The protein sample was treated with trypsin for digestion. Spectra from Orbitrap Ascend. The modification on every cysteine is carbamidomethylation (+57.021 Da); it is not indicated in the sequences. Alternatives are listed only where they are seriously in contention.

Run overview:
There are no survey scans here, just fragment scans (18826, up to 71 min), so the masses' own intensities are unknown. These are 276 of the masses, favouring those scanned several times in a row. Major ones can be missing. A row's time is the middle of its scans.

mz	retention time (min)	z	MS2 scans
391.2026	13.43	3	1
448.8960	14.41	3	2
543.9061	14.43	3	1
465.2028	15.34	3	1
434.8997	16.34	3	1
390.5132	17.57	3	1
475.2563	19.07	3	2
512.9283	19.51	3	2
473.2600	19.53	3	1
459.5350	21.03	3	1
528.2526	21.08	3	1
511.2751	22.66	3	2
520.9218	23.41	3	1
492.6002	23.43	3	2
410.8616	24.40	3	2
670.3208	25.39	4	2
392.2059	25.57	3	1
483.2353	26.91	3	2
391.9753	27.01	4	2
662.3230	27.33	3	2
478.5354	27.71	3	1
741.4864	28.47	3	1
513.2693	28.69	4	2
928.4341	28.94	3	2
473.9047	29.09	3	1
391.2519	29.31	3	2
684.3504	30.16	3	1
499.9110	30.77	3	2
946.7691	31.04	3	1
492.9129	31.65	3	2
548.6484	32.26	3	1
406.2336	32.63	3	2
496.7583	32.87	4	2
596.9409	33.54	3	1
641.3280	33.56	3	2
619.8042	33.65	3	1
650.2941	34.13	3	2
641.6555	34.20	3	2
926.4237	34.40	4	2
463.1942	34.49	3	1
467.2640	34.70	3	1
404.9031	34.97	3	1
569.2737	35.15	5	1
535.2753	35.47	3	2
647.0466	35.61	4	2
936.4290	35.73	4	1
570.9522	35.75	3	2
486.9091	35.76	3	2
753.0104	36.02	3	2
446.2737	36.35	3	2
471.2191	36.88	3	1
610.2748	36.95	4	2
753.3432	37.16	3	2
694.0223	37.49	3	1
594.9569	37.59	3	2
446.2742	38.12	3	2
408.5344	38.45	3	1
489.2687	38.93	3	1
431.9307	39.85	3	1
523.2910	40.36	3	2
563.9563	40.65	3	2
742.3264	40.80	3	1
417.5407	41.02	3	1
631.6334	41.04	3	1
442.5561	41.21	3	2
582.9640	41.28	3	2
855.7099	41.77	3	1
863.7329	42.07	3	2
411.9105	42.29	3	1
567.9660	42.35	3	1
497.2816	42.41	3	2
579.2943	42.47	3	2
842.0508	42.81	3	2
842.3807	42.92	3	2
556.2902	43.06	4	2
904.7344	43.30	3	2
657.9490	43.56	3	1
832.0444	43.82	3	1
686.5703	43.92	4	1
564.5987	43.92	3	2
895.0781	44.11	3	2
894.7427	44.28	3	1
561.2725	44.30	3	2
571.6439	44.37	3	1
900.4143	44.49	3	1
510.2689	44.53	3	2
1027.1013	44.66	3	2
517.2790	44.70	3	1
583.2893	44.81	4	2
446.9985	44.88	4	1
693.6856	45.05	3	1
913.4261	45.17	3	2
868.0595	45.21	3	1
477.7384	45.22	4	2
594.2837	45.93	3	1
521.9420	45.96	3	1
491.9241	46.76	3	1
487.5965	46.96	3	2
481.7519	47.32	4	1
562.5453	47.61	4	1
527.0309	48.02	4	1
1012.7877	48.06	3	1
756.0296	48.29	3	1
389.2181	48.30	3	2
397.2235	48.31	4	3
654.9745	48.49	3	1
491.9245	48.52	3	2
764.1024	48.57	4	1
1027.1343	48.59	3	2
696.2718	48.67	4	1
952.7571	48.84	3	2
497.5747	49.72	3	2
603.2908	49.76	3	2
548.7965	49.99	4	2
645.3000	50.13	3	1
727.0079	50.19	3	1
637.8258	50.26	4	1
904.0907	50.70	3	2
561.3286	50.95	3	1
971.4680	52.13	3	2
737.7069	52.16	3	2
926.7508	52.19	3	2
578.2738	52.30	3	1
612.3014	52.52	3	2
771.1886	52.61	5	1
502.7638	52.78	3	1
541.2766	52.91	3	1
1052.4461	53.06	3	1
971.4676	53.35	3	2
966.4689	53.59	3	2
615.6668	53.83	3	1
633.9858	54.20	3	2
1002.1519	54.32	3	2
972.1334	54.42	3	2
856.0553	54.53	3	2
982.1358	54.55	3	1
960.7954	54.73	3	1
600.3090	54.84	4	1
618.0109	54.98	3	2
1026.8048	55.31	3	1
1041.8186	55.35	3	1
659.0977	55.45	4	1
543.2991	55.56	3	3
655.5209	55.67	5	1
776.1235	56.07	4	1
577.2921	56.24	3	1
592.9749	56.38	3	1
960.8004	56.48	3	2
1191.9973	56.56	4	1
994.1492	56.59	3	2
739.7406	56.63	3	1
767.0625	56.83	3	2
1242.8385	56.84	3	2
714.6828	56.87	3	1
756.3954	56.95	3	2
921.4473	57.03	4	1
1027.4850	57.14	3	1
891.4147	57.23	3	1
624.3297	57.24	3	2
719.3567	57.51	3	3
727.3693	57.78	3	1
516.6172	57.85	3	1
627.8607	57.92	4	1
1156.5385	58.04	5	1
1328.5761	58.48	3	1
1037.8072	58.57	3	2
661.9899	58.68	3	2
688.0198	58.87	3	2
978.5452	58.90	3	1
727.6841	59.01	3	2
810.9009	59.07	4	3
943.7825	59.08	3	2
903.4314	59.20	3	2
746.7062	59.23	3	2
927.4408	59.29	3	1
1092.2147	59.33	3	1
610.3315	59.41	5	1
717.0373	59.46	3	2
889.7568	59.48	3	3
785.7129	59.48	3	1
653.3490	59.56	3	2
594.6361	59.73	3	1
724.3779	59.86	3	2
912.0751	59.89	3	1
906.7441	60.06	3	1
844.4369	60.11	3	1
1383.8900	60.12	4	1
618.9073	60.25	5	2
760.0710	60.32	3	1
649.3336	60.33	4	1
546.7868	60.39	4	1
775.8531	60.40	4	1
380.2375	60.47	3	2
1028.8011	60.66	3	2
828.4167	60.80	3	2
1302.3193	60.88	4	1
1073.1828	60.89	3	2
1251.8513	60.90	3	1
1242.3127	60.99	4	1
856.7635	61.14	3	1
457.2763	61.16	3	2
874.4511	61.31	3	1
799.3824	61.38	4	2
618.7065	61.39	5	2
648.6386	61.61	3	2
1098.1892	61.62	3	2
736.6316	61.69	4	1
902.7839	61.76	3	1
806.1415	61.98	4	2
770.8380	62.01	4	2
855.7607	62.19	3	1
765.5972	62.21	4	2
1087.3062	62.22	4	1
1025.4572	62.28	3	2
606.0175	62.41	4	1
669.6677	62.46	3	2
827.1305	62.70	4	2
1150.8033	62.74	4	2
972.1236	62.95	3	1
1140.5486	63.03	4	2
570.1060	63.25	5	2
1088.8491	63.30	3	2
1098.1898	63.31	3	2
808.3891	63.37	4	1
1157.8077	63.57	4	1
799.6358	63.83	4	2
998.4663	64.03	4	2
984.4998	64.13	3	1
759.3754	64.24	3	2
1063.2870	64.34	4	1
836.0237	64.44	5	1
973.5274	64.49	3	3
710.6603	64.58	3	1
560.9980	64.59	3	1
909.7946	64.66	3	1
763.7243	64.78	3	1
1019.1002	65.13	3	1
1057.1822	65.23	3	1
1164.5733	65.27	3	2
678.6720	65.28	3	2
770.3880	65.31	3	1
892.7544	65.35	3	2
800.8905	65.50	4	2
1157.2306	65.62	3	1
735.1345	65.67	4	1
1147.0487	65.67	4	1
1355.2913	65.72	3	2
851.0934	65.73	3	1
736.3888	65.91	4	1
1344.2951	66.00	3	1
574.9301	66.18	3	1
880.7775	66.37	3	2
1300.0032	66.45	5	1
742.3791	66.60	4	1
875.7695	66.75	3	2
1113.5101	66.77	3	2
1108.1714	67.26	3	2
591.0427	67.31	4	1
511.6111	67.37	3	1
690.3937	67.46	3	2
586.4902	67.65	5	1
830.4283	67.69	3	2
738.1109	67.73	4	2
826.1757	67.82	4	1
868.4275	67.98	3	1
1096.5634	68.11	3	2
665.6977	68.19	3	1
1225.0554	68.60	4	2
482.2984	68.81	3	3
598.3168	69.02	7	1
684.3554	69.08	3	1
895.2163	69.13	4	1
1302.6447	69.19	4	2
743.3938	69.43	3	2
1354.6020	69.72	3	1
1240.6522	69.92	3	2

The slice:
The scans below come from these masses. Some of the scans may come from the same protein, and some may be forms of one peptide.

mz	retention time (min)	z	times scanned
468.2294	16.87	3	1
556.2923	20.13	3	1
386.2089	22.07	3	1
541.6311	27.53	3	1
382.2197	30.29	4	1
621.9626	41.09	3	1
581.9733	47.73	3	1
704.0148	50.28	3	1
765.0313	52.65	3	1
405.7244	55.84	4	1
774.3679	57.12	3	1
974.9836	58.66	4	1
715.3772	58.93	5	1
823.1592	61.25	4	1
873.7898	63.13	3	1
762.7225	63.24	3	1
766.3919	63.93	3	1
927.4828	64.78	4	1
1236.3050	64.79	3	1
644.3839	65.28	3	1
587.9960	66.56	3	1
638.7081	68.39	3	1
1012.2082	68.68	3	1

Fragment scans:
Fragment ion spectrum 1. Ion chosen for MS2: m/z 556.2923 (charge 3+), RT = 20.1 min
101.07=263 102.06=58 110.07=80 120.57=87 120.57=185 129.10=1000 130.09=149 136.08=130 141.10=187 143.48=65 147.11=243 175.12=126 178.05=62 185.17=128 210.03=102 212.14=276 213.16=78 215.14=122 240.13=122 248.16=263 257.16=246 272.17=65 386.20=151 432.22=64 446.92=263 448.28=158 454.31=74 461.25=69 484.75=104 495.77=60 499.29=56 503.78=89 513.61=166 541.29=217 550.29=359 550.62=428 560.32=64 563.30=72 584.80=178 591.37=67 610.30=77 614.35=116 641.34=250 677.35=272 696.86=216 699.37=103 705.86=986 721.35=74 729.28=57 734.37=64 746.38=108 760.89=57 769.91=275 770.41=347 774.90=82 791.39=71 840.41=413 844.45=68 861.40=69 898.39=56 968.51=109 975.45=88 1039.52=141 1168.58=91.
Top candidate: TRDLDLIYNDLSTK
Assignment confidence: 0.90
Other candidates: nothing close
Annotated peaks:
* 129.10 = y1-H2O
* 130.09 = y1-NH3
* 136.08 = Y immonium
* 147.11 = y1
* 248.16 = y2
* 448.28 = y4
* 495.77 = b8(2+)
* 550.29 = p-H2O(3+)
* 550.62 = p-NH3(3+)
* 563.30 = y5
* 610.30 = b10(2+)
* 677.35 = y6
* 774.90 = y13-NH3(2+)
* 840.41 = y7

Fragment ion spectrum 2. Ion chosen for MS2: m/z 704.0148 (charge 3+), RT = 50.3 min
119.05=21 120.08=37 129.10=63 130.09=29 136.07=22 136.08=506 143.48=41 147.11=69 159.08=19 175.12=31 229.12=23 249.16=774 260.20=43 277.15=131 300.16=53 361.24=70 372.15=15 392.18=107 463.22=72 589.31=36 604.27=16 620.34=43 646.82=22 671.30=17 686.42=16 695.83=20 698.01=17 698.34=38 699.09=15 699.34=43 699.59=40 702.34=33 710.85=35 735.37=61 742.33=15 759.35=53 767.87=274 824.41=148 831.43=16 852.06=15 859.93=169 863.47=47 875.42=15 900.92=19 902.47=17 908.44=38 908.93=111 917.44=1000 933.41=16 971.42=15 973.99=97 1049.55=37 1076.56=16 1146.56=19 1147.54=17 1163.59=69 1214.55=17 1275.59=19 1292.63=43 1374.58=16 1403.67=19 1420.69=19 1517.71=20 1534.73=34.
Top candidate: YIDAINQENWKDCVTLK
Assignment confidence: 0.99
Other candidates: nothing close
Annotated peaks:
* 129.10 = y1-H2O
* 130.09 = y1-NH3
* 136.08 = Y immonium
* 147.11 = y1
* 229.12 = ID internal
* 249.16 = a2
* 260.20 = y2
* 277.15 = b2
* 300.16 = IDA internal
* 361.24 = y3
* 372.15 = NQE internal
* 392.18 = b3
* 463.22 = b4
* 620.34 = y5
* 646.82 = y10(2+)
* 698.01 = p-H2O(3+)
* 698.34 = p-NH3(3+)
* 702.34 = y11-NH3(2+)
* 710.85 = y11(2+)
* 735.37 = y6
* 759.35 = y12-NH3(2+)
* 767.87 = y12(2+)
* 824.41 = y13(2+)
* 859.93 = y14(2+)
* 863.47 = y7
* 908.44 = y15-H2O(2+)
* 908.93 = y15-NH3(2+)
* 917.44 = y15(2+)
* 973.99 = y16(2+)
* 1049.55 = y8
* 1146.56 = y9-NH3
* 1163.59 = y9
* 1292.63 = y10
* 1403.67 = y11-NH3
* 1420.69 = y11
* 1517.71 = y12-NH3
* 1534.73 = y12

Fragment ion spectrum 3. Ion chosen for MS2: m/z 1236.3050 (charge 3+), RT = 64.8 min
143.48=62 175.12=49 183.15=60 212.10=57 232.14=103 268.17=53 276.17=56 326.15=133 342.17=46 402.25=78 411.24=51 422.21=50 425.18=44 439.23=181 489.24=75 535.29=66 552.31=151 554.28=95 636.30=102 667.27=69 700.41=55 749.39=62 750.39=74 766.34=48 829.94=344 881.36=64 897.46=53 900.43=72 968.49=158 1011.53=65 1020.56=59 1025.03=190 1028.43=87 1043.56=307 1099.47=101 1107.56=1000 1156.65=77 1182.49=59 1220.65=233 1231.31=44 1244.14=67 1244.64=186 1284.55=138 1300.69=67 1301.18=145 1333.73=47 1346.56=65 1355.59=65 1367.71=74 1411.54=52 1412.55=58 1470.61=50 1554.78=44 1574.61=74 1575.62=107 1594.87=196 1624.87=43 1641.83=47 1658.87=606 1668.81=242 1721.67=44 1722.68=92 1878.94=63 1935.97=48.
Top candidate: YFNPIGAHPSGLIGEDPLGIPNNLLPYM[Oxidation]AQVAVGR
Assignment confidence: 0.90
Other candidates: nothing close
Annotated peaks:
* 175.12 = y1
* 212.10 = NP internal
* 232.14 = y2
* 268.17 = PIG internal
* 326.15 = PNN internal
* 402.25 = y4
* 425.18 = b3
* 439.23 = IPNN internal
* 552.31 = PNNLL internal
* 554.28 = y10(2+)
* 700.41 = y7
* 829.94 = y15(2+)
* 900.43 = b8
* 968.49 = b19(2+)
* 1025.03 = b20(2+)
* 1043.56 = y10-CH4SO
* 1107.56 = y10
* 1156.65 = y11-CH4SO
* 1220.65 = y11
* 1244.14 = b24(2+)
* 1244.64 = b24(2+) isotope
* 1300.69 = b25(2+)
* 1301.18 = b25(2+) isotope
* 1333.73 = y12
* 1367.71 = b13
* 1594.87 = y15-CH4SO
* 1641.83 = y15-NH3
* 1658.87 = y15
* 1668.81 = b16
* 1878.94 = b18
* 1935.97 = b19
Another precursor seems to contribute: EQVQQQDVDM[Oxidation]EPIEEM[Oxidation]DYDAGGAAFDVDFDDR (3+, m/z 1237.18): y5 667.27, y6 766.34, y7 881.36, y8 1028.43, y9 1099.47, y12 1284.55, b11 1346.56, y13 1355.59, y14 1470.61

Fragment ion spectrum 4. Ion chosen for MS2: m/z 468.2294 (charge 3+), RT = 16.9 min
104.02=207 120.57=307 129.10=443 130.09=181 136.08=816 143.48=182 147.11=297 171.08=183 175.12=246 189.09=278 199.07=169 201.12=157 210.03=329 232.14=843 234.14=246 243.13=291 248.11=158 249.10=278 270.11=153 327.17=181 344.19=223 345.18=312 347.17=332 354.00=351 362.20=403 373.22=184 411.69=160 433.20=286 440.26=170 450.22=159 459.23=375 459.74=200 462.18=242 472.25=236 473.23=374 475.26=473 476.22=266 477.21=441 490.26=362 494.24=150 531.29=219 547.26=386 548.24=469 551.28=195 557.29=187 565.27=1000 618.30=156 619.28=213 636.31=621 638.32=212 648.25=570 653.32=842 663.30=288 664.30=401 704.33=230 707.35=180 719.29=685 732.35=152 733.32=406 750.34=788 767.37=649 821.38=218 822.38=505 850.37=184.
Top candidate: QHLDAANYQQSK
Assignment confidence: 0.99
Other candidates: nothing close
Annotated peaks:
* 129.10 = y1-H2O
* 130.09 = y1-NH3
* 136.08 = Y immonium
* 147.11 = y1
* 234.14 = y2
* 248.11 = b2-H2O
* 249.10 = b2-NH3
* 327.17 = y5(2+)
* 344.19 = y3-H2O
* 345.18 = y3-NH3
* 362.20 = y3
* 472.25 = y4-H2O
* 473.23 = y4-NH3
* 476.22 = b4-H2O
* 477.21 = b4-NH3
* 490.26 = y4
* 494.24 = b4
* 547.26 = b5-H2O
* 548.24 = b5-NH3
* 565.27 = b5
* 618.30 = b6-H2O
* 619.28 = b6-NH3
* 636.31 = b6
* 653.32 = y5
* 732.35 = b7-H2O
* 733.32 = b7-NH3
* 750.34 = b7
* 767.37 = y6
* 821.38 = y7-NH3

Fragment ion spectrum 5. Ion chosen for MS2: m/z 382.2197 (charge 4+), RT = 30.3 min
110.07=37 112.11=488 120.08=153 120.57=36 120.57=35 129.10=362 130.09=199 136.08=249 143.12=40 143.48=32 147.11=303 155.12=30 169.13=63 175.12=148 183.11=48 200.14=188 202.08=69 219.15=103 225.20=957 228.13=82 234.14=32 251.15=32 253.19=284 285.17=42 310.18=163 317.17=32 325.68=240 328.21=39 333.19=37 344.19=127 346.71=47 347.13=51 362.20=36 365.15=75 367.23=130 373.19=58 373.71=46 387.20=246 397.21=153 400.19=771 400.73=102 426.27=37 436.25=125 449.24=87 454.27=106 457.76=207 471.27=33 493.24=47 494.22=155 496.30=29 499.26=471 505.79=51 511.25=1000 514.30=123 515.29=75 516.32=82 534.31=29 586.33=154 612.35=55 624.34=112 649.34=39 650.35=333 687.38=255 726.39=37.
Top candidate: RAGDVLNLTAKPDR
Assignment confidence: 0.90
Other candidates: nothing close
Annotated peaks:
* 175.12 = y1
* 285.17 = b3
* 344.19 = y6(2+)
* 387.20 = y3
* 400.19 = b4
* 400.73 = y7(2+)
* 449.24 = y8-NH3(2+)
* 457.76 = y8(2+)
* 471.27 = a5
* 499.26 = b5
* 505.79 = y9-NH3(2+)
* 514.30 = y9(2+)
* 586.33 = y5
* 612.35 = b6
* 687.38 = y6
* 726.39 = b7

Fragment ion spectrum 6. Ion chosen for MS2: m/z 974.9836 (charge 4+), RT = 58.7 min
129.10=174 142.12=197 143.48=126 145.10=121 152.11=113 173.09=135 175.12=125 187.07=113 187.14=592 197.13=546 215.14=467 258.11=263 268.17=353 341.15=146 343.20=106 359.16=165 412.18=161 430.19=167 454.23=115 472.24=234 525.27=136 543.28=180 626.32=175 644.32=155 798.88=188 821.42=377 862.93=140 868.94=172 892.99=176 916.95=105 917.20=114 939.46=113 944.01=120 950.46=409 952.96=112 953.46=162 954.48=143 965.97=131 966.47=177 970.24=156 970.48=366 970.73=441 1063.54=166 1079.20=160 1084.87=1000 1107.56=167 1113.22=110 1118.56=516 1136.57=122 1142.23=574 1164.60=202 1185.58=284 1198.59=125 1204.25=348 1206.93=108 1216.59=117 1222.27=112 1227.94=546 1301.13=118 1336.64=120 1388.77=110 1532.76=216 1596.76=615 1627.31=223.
Top candidate: LTAGEATPINLTNHSYFN[Deamidated]LNKPYGDTIEGTEIM[Oxidation]VR
Assignment confidence: 0.35
Other candidates: LTAGEATPINLTNHSYFNLN[Deamidated]KPYGDTIEGTEIM[Oxidation]VR (0.30); LTAGEATPINLTNHSYFNLNKPYGDTIEGTEIM[Oxidation]VR selected as M+1 (0.10); LTAGEATPIN[Deamidated]LTNHSYFNLNKPYGDTIEGTEIM[Oxidation]VR (0.05)
Annotated peaks, assuming the first:
* 145.10 = TA-CO internal
* 173.09 = TA internal
* 175.12 = y1
* 187.07 = GE internal
* 187.14 = a2
* 197.13 = b2-H2O
* 215.14 = b2
* 258.11 = AGE internal
* 268.17 = b3-H2O
* 343.20 = b4
* 359.16 = TAGE internal
* 454.23 = b5-H2O
* 472.24 = b5
* 525.27 = b6-H2O
* 543.28 = b6
* 626.32 = b7-H2O
* 644.32 = b7
* 798.88 = y14(2+)
* 821.42 = y7
* 862.93 = y15(2+)
* 950.46 = y8
* 970.48 = p-H2O(4+)
* 970.73 = p-NH3(4+)
* 1063.54 = y9
* 1164.60 = y10
* 1185.58 = y31(3+)
* 1301.13 = y22(2+)
* 1336.64 = y12
* 1532.76 = y14-CH4SO
* 1596.76 = y14
* 1627.31 = y28(2+)

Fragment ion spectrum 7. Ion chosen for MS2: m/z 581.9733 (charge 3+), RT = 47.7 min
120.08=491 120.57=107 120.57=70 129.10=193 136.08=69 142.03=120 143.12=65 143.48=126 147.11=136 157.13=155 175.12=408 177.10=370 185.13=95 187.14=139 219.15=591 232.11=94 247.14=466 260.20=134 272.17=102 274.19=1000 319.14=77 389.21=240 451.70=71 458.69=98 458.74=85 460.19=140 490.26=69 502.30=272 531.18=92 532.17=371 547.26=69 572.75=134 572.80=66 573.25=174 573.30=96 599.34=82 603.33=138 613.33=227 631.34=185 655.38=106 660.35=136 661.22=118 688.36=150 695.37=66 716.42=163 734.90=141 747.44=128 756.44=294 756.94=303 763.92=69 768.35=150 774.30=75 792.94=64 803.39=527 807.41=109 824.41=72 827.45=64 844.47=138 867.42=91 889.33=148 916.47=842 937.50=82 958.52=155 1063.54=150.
Top candidate: RFDQLFLEYKEQK
Assignment confidence: 0.90
Other candidates: nothing close
Annotated peaks:
* 120.08 = F immonium
* 129.10 = y1-H2O
* 136.08 = Y immonium
* 147.11 = y1
* 547.26 = b4
* 599.34 = y9(2+)
* 660.35 = b5
* 695.37 = y5
* 807.41 = b6
* 824.41 = y6
* 937.50 = y7

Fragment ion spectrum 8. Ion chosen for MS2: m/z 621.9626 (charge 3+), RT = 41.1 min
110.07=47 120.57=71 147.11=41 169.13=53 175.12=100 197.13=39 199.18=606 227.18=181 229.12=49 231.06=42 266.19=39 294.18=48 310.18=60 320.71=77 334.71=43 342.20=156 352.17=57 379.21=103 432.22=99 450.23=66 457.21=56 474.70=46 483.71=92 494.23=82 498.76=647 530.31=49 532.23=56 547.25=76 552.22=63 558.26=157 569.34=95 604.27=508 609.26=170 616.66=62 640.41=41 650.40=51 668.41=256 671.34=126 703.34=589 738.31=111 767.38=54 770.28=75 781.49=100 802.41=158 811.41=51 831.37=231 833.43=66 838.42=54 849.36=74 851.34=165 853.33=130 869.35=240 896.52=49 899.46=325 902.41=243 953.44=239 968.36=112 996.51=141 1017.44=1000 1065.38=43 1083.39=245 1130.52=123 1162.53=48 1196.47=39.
Top candidate: GTSSCKLLDACLTM[Oxidation]YK
Assignment confidence: 0.99
Other candidates: nothing close
Annotated peaks:
* 147.11 = y1
* 310.18 = y2
* 342.20 = LLD internal
* 457.21 = y3
* 558.26 = y4
* 671.34 = y5
* 767.38 = y6-CH4SO
* 831.37 = y6
* 902.41 = y7
* 953.44 = y8-CH4SO
* 1017.44 = y8
* 1130.52 = y9

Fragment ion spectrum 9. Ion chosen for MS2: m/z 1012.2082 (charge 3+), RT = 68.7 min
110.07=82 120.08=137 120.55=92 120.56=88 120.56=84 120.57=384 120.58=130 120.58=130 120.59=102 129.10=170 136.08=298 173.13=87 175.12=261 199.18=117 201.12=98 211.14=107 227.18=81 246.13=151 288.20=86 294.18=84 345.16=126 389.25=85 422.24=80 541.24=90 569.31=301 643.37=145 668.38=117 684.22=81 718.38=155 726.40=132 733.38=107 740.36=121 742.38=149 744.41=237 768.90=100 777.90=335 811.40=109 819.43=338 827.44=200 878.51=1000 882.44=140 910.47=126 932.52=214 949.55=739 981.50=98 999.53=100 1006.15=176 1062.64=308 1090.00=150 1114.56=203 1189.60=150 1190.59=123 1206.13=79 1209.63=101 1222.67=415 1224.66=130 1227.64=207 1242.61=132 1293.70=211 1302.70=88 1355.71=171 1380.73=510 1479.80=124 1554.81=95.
Top candidate: LLSTLDTPSADIQQAVSACIAPLVFQFK selected as M+1
Assignment confidence: 0.99
Other candidates: nothing close
Annotated peaks:
* 120.08 = F immonium
* 129.10 = y1-H2O
* 173.13 = LS-CO internal
* 199.18 = a2
* 201.12 = LS internal
* 211.14 = PL internal
* 227.18 = b2
* 294.18 = y2
* 345.16 = ACI internal
* 422.24 = y3
* 569.31 = y4
* 643.37 = b6
* 668.38 = y5
* 726.40 = b7-H2O
* 744.41 = b7
* 878.51 = y7
* 932.52 = y8-NH3
* 949.55 = y8
* 999.53 = b10
* 1062.64 = y9
* 1114.56 = b11
* 1209.63 = b12-H2O
* 1222.67 = y10
* 1227.64 = b12
* 1293.70 = y11
* 1355.71 = b13
* 1380.73 = y12
* 1479.80 = y13
* 1554.81 = b15

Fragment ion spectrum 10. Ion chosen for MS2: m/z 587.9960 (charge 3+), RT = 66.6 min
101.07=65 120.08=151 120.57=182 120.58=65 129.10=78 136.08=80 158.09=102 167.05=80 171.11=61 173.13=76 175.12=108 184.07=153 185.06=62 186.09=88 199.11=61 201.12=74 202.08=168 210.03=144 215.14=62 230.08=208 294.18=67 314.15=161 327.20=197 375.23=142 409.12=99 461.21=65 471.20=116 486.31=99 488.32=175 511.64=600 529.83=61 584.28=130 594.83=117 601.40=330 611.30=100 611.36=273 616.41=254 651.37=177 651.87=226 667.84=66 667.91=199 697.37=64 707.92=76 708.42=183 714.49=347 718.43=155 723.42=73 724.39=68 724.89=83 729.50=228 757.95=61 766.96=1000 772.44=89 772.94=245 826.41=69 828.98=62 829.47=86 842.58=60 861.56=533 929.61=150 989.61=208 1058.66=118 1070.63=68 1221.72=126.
Top candidate: NDPTLYESIISLLKR
Assignment confidence: 0.99
Other candidates: nothing close
Annotated peaks:
* 136.08 = Y immonium
* 158.09 = y1-NH3
* 175.12 = y1
* 202.08 = a2
* 230.08 = b2
* 511.64 = y13(3+)
* 529.83 = y9(2+)
* 611.36 = y10(2+)
* 616.41 = y5
* 667.91 = y11(2+)
* 718.43 = y12(2+)
* 729.50 = y6
* 757.95 = y13-H2O(2+)
* 766.96 = y13(2+)
* 842.58 = y7
* 929.61 = y8
* 1058.66 = y9
* 1221.72 = y10

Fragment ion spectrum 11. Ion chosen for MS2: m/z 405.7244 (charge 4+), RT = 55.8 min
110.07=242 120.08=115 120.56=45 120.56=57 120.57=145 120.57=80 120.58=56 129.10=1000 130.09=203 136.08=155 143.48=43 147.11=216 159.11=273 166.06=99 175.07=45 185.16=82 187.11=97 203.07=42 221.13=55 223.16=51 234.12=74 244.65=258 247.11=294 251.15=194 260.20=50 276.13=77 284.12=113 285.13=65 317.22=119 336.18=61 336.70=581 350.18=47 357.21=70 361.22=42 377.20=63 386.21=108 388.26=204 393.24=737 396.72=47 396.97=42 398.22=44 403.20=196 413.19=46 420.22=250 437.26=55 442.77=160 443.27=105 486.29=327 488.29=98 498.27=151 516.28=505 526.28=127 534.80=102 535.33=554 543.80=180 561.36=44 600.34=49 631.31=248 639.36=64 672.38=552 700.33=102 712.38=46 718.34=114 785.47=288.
Top candidate: EYKIDSVIHFAGLK
Assignment confidence: 0.99
Other candidates: nothing close
Annotated peaks:
* 110.07 = H immonium
* 120.08 = F immonium
* 129.10 = y1-H2O
* 130.09 = y1-NH3
* 136.08 = Y immonium
* 147.11 = y1
* 159.11 = y3(2+)
* 175.07 = DS-CO internal
* 187.11 = SV internal
* 203.07 = DS internal
* 223.16 = IH-CO internal
* 251.15 = IH internal
* 260.20 = y2
* 276.13 = FAG internal
* 285.13 = HF internal
* 317.22 = y3
* 336.70 = y6(2+)
* 357.21 = KID internal
* 388.26 = y4
* 393.24 = y7(2+)
* 398.22 = IHF internal
* 403.20 = b3-H2O
* 413.19 = HFAG internal
* 442.77 = y8(2+)
* 443.27 = y12(3+)
* 486.29 = y9(2+)
* 516.28 = b4-H2O
* 534.80 = y10-H2O(2+)
* 535.33 = y5
* 543.80 = y10(2+)
* 600.34 = y11(2+)
* 631.31 = b5-H2O
* 672.38 = y6
* 718.34 = b6-H2O
* 785.47 = y7

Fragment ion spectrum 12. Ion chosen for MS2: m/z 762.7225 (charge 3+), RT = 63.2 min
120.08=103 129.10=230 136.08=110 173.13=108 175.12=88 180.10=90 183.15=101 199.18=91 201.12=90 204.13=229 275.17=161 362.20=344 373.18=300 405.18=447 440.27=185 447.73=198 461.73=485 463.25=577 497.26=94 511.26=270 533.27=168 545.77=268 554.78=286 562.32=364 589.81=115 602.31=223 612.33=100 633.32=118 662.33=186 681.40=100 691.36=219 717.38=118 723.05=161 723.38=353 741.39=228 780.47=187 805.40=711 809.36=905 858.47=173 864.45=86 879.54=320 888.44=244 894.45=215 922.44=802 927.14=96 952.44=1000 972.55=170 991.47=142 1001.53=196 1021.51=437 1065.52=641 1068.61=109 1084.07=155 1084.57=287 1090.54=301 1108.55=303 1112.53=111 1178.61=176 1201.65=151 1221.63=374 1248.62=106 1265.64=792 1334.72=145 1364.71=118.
Top candidate: no confident match

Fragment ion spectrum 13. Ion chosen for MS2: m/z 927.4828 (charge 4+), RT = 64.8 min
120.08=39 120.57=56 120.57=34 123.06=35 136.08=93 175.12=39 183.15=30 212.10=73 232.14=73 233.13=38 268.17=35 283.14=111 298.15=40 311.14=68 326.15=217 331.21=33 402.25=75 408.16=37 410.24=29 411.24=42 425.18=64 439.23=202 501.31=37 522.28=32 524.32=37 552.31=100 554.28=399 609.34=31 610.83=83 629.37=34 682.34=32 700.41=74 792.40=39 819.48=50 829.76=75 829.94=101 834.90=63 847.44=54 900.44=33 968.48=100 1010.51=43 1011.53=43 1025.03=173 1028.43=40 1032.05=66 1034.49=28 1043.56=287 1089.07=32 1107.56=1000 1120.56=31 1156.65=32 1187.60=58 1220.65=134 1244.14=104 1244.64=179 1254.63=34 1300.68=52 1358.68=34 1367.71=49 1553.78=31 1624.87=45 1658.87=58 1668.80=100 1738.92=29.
The same neutral mass as scan 3, at another charge and at about the same time. Recurring here: that scan's y2, y4, y7, y10, y10(2+), y11, y15 and y15(2+).
Top candidate: YFNPIGAHPSGLIGEDPLGIPNNLLPYM[Oxidation]AQVAVGR
Assignment confidence: 0.99
Other candidates: nothing close
Annotated peaks:
* 120.08 = F immonium
* 136.08 = Y immonium
* 175.12 = y1
* 212.10 = NP internal
* 232.14 = y2
* 268.17 = PIG internal
* 283.14 = a2
* 311.14 = b2
* 326.15 = PNN internal
* 331.21 = y3
* 402.25 = y4
* 408.16 = b3-NH3
* 425.18 = b3
* 439.23 = IPNN internal
* 501.31 = y5
* 522.28 = y10-CH4SO(2+)
* 552.31 = PNNLL internal
* 554.28 = y10(2+)
* 610.83 = y11(2+)
* 629.37 = y6
* 700.41 = y7
* 829.94 = y15(2+)
* 834.90 = b16(2+)
* 847.44 = y8
* 900.44 = b8
* 968.48 = b19(2+)
* 1010.51 = y9
* 1025.03 = b20(2+)
* 1043.56 = y10-CH4SO
* 1107.56 = y10
* 1156.65 = y11-CH4SO
* 1187.60 = b23(2+)
* 1220.65 = y11
* 1244.14 = b24(2+)
* 1244.64 = b24(2+) isotope
* 1254.63 = b12
* 1300.68 = b25(2+)
* 1367.71 = b13
* 1553.78 = b15
* 1658.87 = y15
* 1668.80 = b16

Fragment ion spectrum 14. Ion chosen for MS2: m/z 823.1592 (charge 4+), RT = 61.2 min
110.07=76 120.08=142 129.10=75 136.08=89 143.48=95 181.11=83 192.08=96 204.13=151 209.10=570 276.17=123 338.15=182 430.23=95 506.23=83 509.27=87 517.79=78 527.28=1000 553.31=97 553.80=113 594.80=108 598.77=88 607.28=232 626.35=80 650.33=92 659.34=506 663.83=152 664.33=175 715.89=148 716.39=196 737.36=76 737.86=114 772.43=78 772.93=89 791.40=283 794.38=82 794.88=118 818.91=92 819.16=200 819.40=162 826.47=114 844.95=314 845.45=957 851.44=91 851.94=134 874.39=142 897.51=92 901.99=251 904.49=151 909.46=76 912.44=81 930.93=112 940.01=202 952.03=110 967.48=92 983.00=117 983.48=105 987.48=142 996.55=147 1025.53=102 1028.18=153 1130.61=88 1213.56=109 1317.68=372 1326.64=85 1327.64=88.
Top candidate: unassigned

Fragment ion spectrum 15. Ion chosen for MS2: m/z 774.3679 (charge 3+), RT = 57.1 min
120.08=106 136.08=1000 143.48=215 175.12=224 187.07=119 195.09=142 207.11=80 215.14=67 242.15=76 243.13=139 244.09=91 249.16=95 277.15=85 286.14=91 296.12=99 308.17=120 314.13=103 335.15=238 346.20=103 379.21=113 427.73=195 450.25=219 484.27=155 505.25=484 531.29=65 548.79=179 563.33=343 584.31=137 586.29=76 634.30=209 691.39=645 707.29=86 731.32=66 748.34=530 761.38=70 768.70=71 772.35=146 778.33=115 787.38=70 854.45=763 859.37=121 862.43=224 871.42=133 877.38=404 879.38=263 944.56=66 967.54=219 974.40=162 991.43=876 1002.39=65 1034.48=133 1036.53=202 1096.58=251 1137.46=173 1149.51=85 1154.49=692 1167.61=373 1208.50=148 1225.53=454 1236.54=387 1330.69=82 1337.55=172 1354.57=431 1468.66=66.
Top candidate: GHIAALQYLEAYNENEGLCR
Assignment confidence: 0.99
Other candidates: nothing close
Annotated peaks:
* 136.08 = Y immonium
* 175.12 = y1
* 187.07 = EG internal
* 195.09 = b2
* 215.14 = LE-CO internal
* 242.15 = LQ internal
* 243.13 = LE internal
* 244.09 = NE internal
* 249.16 = YL-CO internal
* 277.15 = YL internal
* 308.17 = b3
* 335.15 = y2
* 346.20 = b7(2+)
* 379.21 = b4
* 427.73 = b8(2+)
* 450.25 = b5
* 484.27 = b9(2+)
* 505.25 = y4
* 548.79 = b10(2+)
* 563.33 = b6
* 584.31 = b11(2+)
* 634.30 = y5
* 691.39 = b7
* 731.32 = y6-NH3
* 748.34 = y6
* 768.70 = p-NH3(3+)
* 787.38 = b14(2+)
* 854.45 = b8
* 859.37 = y7-H2O
* 877.38 = y7
* 967.54 = b9
* 974.40 = y8-NH3
* 991.43 = y8
* 1096.58 = b10
* 1137.46 = y9-NH3
* 1154.49 = y9
* 1167.61 = b11
* 1208.50 = y10-NH3
* 1225.53 = y10
* 1330.69 = b12
* 1337.55 = y11-NH3
* 1354.57 = y11

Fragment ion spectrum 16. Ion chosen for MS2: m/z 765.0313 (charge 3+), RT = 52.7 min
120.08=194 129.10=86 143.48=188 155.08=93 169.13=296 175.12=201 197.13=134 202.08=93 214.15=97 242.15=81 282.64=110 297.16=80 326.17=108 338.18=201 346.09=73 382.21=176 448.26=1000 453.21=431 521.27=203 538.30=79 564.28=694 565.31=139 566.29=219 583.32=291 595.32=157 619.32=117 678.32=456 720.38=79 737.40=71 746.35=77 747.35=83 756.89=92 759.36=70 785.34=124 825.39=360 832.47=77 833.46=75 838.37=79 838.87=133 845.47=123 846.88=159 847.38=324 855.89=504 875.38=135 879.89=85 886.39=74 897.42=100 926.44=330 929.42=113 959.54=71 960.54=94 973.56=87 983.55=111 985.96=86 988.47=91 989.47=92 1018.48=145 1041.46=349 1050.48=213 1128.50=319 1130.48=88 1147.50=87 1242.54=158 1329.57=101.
Top candidate: QLGNGLPGLNSNSDTFNPEYR
Assignment confidence: 0.99
Other candidates: nothing close
Annotated peaks:
* 120.08 = F immonium
* 155.08 = PG internal
* 175.12 = y1
* 202.08 = NS internal
* 214.15 = a2
* 242.15 = b2
* 282.64 = y4(2+)
* 338.18 = y2
* 382.21 = NGLP internal
* 453.21 = b5-NH3
* 564.28 = y4
* 565.31 = b6-H2O
* 566.29 = b6-NH3
* 583.32 = b6
* 678.32 = y5
* 737.40 = b8
* 759.36 = p-NH3(3+)
* 825.39 = y6
* 832.47 = b9-H2O
* 833.46 = b9-NH3
* 846.88 = y15-H2O(2+)
* 847.38 = y15-NH3(2+)
* 855.89 = y15(2+)
* 926.44 = y7
* 1041.46 = y8
* 1128.50 = y9
* 1242.54 = y10
* 1329.57 = y11

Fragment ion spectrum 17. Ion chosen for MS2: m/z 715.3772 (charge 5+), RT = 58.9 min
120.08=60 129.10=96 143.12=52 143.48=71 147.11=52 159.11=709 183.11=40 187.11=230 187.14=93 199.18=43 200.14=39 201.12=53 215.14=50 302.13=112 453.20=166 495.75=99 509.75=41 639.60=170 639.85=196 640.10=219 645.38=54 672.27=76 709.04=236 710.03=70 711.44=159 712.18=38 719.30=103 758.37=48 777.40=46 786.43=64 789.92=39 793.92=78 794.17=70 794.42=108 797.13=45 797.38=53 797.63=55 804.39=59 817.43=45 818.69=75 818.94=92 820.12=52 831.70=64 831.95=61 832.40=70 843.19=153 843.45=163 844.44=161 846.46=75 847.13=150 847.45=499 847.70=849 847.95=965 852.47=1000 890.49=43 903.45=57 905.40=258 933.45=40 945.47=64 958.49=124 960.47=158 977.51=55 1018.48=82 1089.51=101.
Top candidate: SVDVDKNM[Oxidation]IPTGNIVDREIATFNSTKPTVLGPK
Assignment confidence: 0.90
Other candidates: nothing close
Annotated peaks:
* 120.08 = F immonium
* 129.10 = y1-H2O
* 147.11 = y1
* 159.11 = a2
* 187.11 = b2
* 302.13 = b3
* 453.20 = b8(2+)
* 509.75 = b9(2+)
* 711.44 = y7
* 758.37 = b7
* 786.43 = y22(3+)
* 820.12 = y23(3+)
* 852.47 = y24(3+)
* 905.40 = b8
* 1018.48 = b9

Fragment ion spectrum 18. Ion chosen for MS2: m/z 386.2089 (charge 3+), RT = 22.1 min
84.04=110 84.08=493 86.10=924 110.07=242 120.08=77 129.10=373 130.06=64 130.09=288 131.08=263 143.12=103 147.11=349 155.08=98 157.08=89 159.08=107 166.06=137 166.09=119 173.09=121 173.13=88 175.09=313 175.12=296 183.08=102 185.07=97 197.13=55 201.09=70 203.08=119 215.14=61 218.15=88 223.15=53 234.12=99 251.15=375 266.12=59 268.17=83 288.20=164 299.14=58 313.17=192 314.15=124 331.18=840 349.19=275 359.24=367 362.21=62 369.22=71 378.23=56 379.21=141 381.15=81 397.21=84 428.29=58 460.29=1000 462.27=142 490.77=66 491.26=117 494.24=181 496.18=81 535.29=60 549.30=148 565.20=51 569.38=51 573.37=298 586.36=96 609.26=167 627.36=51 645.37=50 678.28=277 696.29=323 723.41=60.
Top candidate: SAQFHASPIAK
Assignment confidence: 0.99
Other candidates: nothing close
Annotated peaks:
* 84.04 = Q-NH3 immonium
* 84.08 = K-NH3 immonium
* 86.10 = L/I immonium
* 110.07 = H immonium
* 120.08 = F immonium
* 129.10 = y1-H2O
* 130.09 = y1-NH3
* 131.08 = a2
* 147.11 = y1
* 159.08 = b2
* 218.15 = y2
* 362.21 = y7(2+)
* 428.29 = y4
* 490.77 = y9-H2O(2+)
* 491.26 = y9-NH3(2+)
* 535.29 = y10(2+)
* 586.36 = y6
* 723.41 = y7

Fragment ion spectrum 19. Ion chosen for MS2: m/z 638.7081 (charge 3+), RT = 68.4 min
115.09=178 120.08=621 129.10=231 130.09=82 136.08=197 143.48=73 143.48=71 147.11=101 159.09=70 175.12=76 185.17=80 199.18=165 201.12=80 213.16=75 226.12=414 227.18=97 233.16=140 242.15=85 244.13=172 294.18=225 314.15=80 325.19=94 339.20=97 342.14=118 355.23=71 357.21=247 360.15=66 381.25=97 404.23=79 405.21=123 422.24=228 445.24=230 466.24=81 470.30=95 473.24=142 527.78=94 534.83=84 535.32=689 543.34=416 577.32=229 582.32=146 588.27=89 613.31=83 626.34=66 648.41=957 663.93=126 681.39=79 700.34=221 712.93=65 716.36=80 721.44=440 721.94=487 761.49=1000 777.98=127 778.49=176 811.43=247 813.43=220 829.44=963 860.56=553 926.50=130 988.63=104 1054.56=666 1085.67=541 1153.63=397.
Top candidate: [Gln->pyro-Glu]-QTFIDKLPQVLLIQFK
Assignment confidence: 0.99
Other candidates: nothing close
Annotated peaks:
* 120.08 = F immonium
* 129.10 = y1-H2O
* 130.09 = y1-NH3
* 147.11 = y1
* 185.17 = VL-CO internal
* 199.18 = LL-CO internal
* 213.16 = VL internal
* 226.12 = PQ internal
* 227.18 = LL internal
* 242.15 = IQ internal
* 244.13 = DK internal
* 294.18 = y2
* 325.19 = PQV internal
* 339.20 = LPQ internal
* 342.14 = b3-H2O
* 355.23 = LIQ internal
* 357.21 = IDK internal
* 360.15 = b3
* 381.25 = y6(2+)
* 404.23 = y3-H2O
* 405.21 = y3-NH3
* 422.24 = y3
* 445.24 = a4
* 470.30 = IDKL internal
* 473.24 = b4
* 527.78 = b9(2+)
* 534.83 = y9-NH3(2+)
* 535.32 = y4
* 543.34 = y9(2+)
* 577.32 = b10(2+)
* 588.27 = b5
* 648.41 = y5
* 663.93 = y11(2+)
* 712.93 = y12-NH3(2+)
* 716.36 = b6
* 721.44 = y12(2+)
* 721.94 = y12(2+) isotope
* 761.49 = y6
* 777.98 = y13(2+)
* 778.49 = y13(2+) isotope
* 811.43 = b7-H2O
* 829.44 = b7
* 860.56 = y7
* 926.50 = b8
* 988.63 = y8
* 1054.56 = b9
* 1085.67 = y9
* 1153.63 = b10

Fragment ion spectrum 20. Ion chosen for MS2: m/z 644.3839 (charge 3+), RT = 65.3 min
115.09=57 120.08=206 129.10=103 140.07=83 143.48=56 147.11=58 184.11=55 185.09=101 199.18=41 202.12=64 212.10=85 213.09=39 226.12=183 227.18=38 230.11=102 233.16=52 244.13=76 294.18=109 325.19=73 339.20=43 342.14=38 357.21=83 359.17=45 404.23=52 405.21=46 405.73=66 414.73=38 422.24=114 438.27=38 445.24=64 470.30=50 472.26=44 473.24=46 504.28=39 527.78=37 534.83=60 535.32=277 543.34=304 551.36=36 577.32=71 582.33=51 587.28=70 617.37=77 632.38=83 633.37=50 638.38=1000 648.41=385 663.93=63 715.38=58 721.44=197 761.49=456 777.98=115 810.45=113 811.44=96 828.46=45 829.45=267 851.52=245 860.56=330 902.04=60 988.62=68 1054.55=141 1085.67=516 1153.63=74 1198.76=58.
Relative to scan 19, the neutral mass is about 17.03 Da heavier. Shared peaks include scan 19's y6, y7, y8, y9, y9(2+), y11(2+), y12(2+) and y13(2+).
Top candidate: QTFIDKLPQVLLIQFK
Assignment confidence: 0.99
Other candidates: nothing close
Annotated peaks:
* 120.08 = F immonium
* 129.10 = y1-H2O
* 147.11 = y1
* 199.18 = LL-CO internal
* 202.12 = a2
* 212.10 = b2-H2O
* 213.09 = b2-NH3
* 226.12 = PQ internal
* 227.18 = LL internal
* 230.11 = b2
* 244.13 = DK internal
* 294.18 = y2
* 325.19 = PQV internal
* 339.20 = LPQ internal
* 357.21 = IDK internal
* 359.17 = b3-H2O
* 404.23 = y3-H2O
* 405.21 = y3-NH3
* 414.73 = b7-H2O(2+)
* 422.24 = y3
* 438.27 = LPQV internal
* 470.30 = IDKL internal
* 473.24 = b4-NH3
* 504.28 = FIDK internal
* 527.78 = b9-NH3(2+)
* 534.83 = y9-NH3(2+)
* 535.32 = y4
* 543.34 = y9(2+)
* 551.36 = PQVLL internal
* 577.32 = b10-NH3(2+)
* 587.28 = b5-H2O
* 633.37 = b11-H2O(2+)
* 638.38 = p-H2O(3+)
* 648.41 = y5
* 663.93 = y11(2+)
* 715.38 = b6-H2O
* 721.44 = y12(2+)
* 761.49 = y6
* 777.98 = y13(2+)
* 828.46 = b7-H2O
* 829.45 = b7-NH3
* 851.52 = y14(2+)
* 860.56 = y7
* 902.04 = y15(2+)
* 988.62 = y8
* 1054.55 = b9-NH3
* 1085.67 = y9
* 1153.63 = b10-NH3
* 1198.76 = y10

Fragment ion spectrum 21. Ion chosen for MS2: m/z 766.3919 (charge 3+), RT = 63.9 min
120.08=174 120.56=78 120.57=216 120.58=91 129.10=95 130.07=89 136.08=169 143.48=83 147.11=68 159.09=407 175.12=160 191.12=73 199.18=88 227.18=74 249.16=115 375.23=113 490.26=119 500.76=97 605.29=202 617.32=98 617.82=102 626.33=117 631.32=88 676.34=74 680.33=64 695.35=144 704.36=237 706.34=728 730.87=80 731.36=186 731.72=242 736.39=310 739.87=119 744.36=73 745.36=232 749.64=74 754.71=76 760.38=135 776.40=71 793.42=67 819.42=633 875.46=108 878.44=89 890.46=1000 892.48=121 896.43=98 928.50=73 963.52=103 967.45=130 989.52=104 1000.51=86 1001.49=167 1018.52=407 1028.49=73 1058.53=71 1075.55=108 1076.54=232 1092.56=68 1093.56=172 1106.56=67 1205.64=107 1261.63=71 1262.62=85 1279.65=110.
Top candidate: QSDLVHIVNSWQALTDDLSR
Assignment confidence: 0.99
Other candidates: nothing close
Annotated peaks:
* 159.09 = W immonium
* 175.12 = y1
* 375.23 = y3
* 490.26 = y4
* 500.76 = y9-H2O(2+)
* 605.29 = y5
* 631.32 = b11-H2O(2+)
* 680.33 = b6
* 695.35 = b12-H2O(2+)
* 704.36 = b12(2+)
* 706.34 = y6
* 730.87 = b13-H2O(2+)
* 731.36 = b13-NH3(2+)
* 739.87 = b13(2+)
* 744.36 = y13-NH3(2+)
* 760.38 = p-H2O(3+)
* 776.40 = b7-NH3
* 793.42 = b7
* 819.42 = y7
* 875.46 = b8-NH3
* 890.46 = y8
* 892.48 = b8
* 989.52 = b9-NH3
* 1000.51 = y9-H2O
* 1001.49 = y9-NH3
* 1018.52 = y9
* 1075.55 = b10-H2O
* 1076.54 = b10-NH3
* 1093.56 = b10
* 1261.63 = b11-H2O
* 1262.62 = b11-NH3
* 1279.65 = b11

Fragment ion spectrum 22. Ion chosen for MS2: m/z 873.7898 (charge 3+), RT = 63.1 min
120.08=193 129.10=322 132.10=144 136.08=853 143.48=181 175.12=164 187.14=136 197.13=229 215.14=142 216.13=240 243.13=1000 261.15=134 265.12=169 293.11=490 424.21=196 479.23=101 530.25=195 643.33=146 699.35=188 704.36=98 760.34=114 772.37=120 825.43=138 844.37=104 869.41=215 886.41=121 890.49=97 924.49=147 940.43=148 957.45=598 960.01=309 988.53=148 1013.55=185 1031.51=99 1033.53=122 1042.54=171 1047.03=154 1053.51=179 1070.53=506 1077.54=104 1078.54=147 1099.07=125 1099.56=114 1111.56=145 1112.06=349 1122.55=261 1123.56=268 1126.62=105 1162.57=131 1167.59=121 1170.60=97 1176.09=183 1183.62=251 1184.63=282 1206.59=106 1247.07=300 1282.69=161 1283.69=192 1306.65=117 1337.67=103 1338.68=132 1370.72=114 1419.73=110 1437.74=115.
Top candidate: ITDAELENAIIVSKPALGSCLYEL
Assignment confidence: 0.99
Other candidates: nothing close
Annotated peaks:
* 132.10 = y1
* 136.08 = Y immonium
* 187.14 = a2
* 197.13 = b2-H2O
* 215.14 = b2
* 216.13 = SK internal
* 243.13 = y2-H2O
* 261.15 = y2
* 265.12 = YE-CO internal
* 293.11 = YE internal
* 424.21 = y3
* 530.25 = b5
* 643.33 = b6
* 772.37 = b7
* 886.41 = b8
* 924.49 = y17(2+)
* 940.43 = b9-NH3
* 957.45 = b9
* 1033.53 = b20-NH3(2+)
* 1042.54 = a10
* 1053.51 = b10-NH3
* 1070.53 = b10
* 1122.55 = y10
* 1123.56 = y10 isotope
* 1183.62 = b11
* 1184.63 = b11 isotope
* 1282.69 = b12
* 1283.69 = b12 isotope
* 1337.67 = y12
* 1338.68 = y12 isotope
* 1419.73 = y13-NH3

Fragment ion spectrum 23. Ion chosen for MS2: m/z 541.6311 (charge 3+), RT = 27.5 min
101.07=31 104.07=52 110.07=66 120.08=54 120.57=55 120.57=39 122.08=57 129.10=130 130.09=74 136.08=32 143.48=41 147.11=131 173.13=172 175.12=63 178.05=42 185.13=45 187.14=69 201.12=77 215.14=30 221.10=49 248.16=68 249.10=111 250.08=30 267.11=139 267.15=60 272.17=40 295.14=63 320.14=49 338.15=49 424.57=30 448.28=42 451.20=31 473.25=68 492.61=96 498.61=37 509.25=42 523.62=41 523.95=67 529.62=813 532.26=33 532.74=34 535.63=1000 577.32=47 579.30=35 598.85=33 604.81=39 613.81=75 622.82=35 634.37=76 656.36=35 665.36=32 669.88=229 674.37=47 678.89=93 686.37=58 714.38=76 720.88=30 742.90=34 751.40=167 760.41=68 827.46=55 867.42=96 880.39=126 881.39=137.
Top candidate: no confident match

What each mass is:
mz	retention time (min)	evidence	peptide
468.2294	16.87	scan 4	QHLDAANYQQSK
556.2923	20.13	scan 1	TRDLDLIYNDLSTK
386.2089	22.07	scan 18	SAQFHASPIAK
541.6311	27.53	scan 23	no label
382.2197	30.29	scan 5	RAGDVLNLTAKPDR
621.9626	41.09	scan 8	GTSSCKLLDACLTM[Oxidation]YK
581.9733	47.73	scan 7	RFDQLFLEYKEQK
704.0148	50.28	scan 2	YIDAINQENWKDCVTLK
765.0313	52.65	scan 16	QLGNGLPGLNSNSDTFNPEYR
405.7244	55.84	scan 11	EYKIDSVIHFAGLK
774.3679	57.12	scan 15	GHIAALQYLEAYNENEGLCR
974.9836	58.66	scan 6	LTAGEATPINLTNHSYFN[Deamidated]LNKPYGDTIEGTEIM[Oxidation]VR (uncertain)
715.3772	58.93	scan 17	SVDVDKNM[Oxidation]IPTGNIVDREIATFNSTKPTVLGPK
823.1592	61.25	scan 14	no label
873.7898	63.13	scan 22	ITDAELENAIIVSKPALGSCLYEL
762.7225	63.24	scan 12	no label
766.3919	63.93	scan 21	QSDLVHIVNSWQALTDDLSR
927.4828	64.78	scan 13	YFNPIGAHPSGLIGEDPLGIPNNLLPYM[Oxidation]AQVAVGR
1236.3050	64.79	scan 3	YFNPIGAHPSGLIGEDPLGIPNNLLPYM[Oxidation]AQVAVGR
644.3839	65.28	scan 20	QTFIDKLPQVLLIQFK
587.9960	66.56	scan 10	NDPTLYESIISLLKR
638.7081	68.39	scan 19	[Gln->pyro-Glu]-QTFIDKLPQVLLIQFK
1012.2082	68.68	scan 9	LLSTLDTPSADIQQAVSACIAPLVFQFK selected as M+1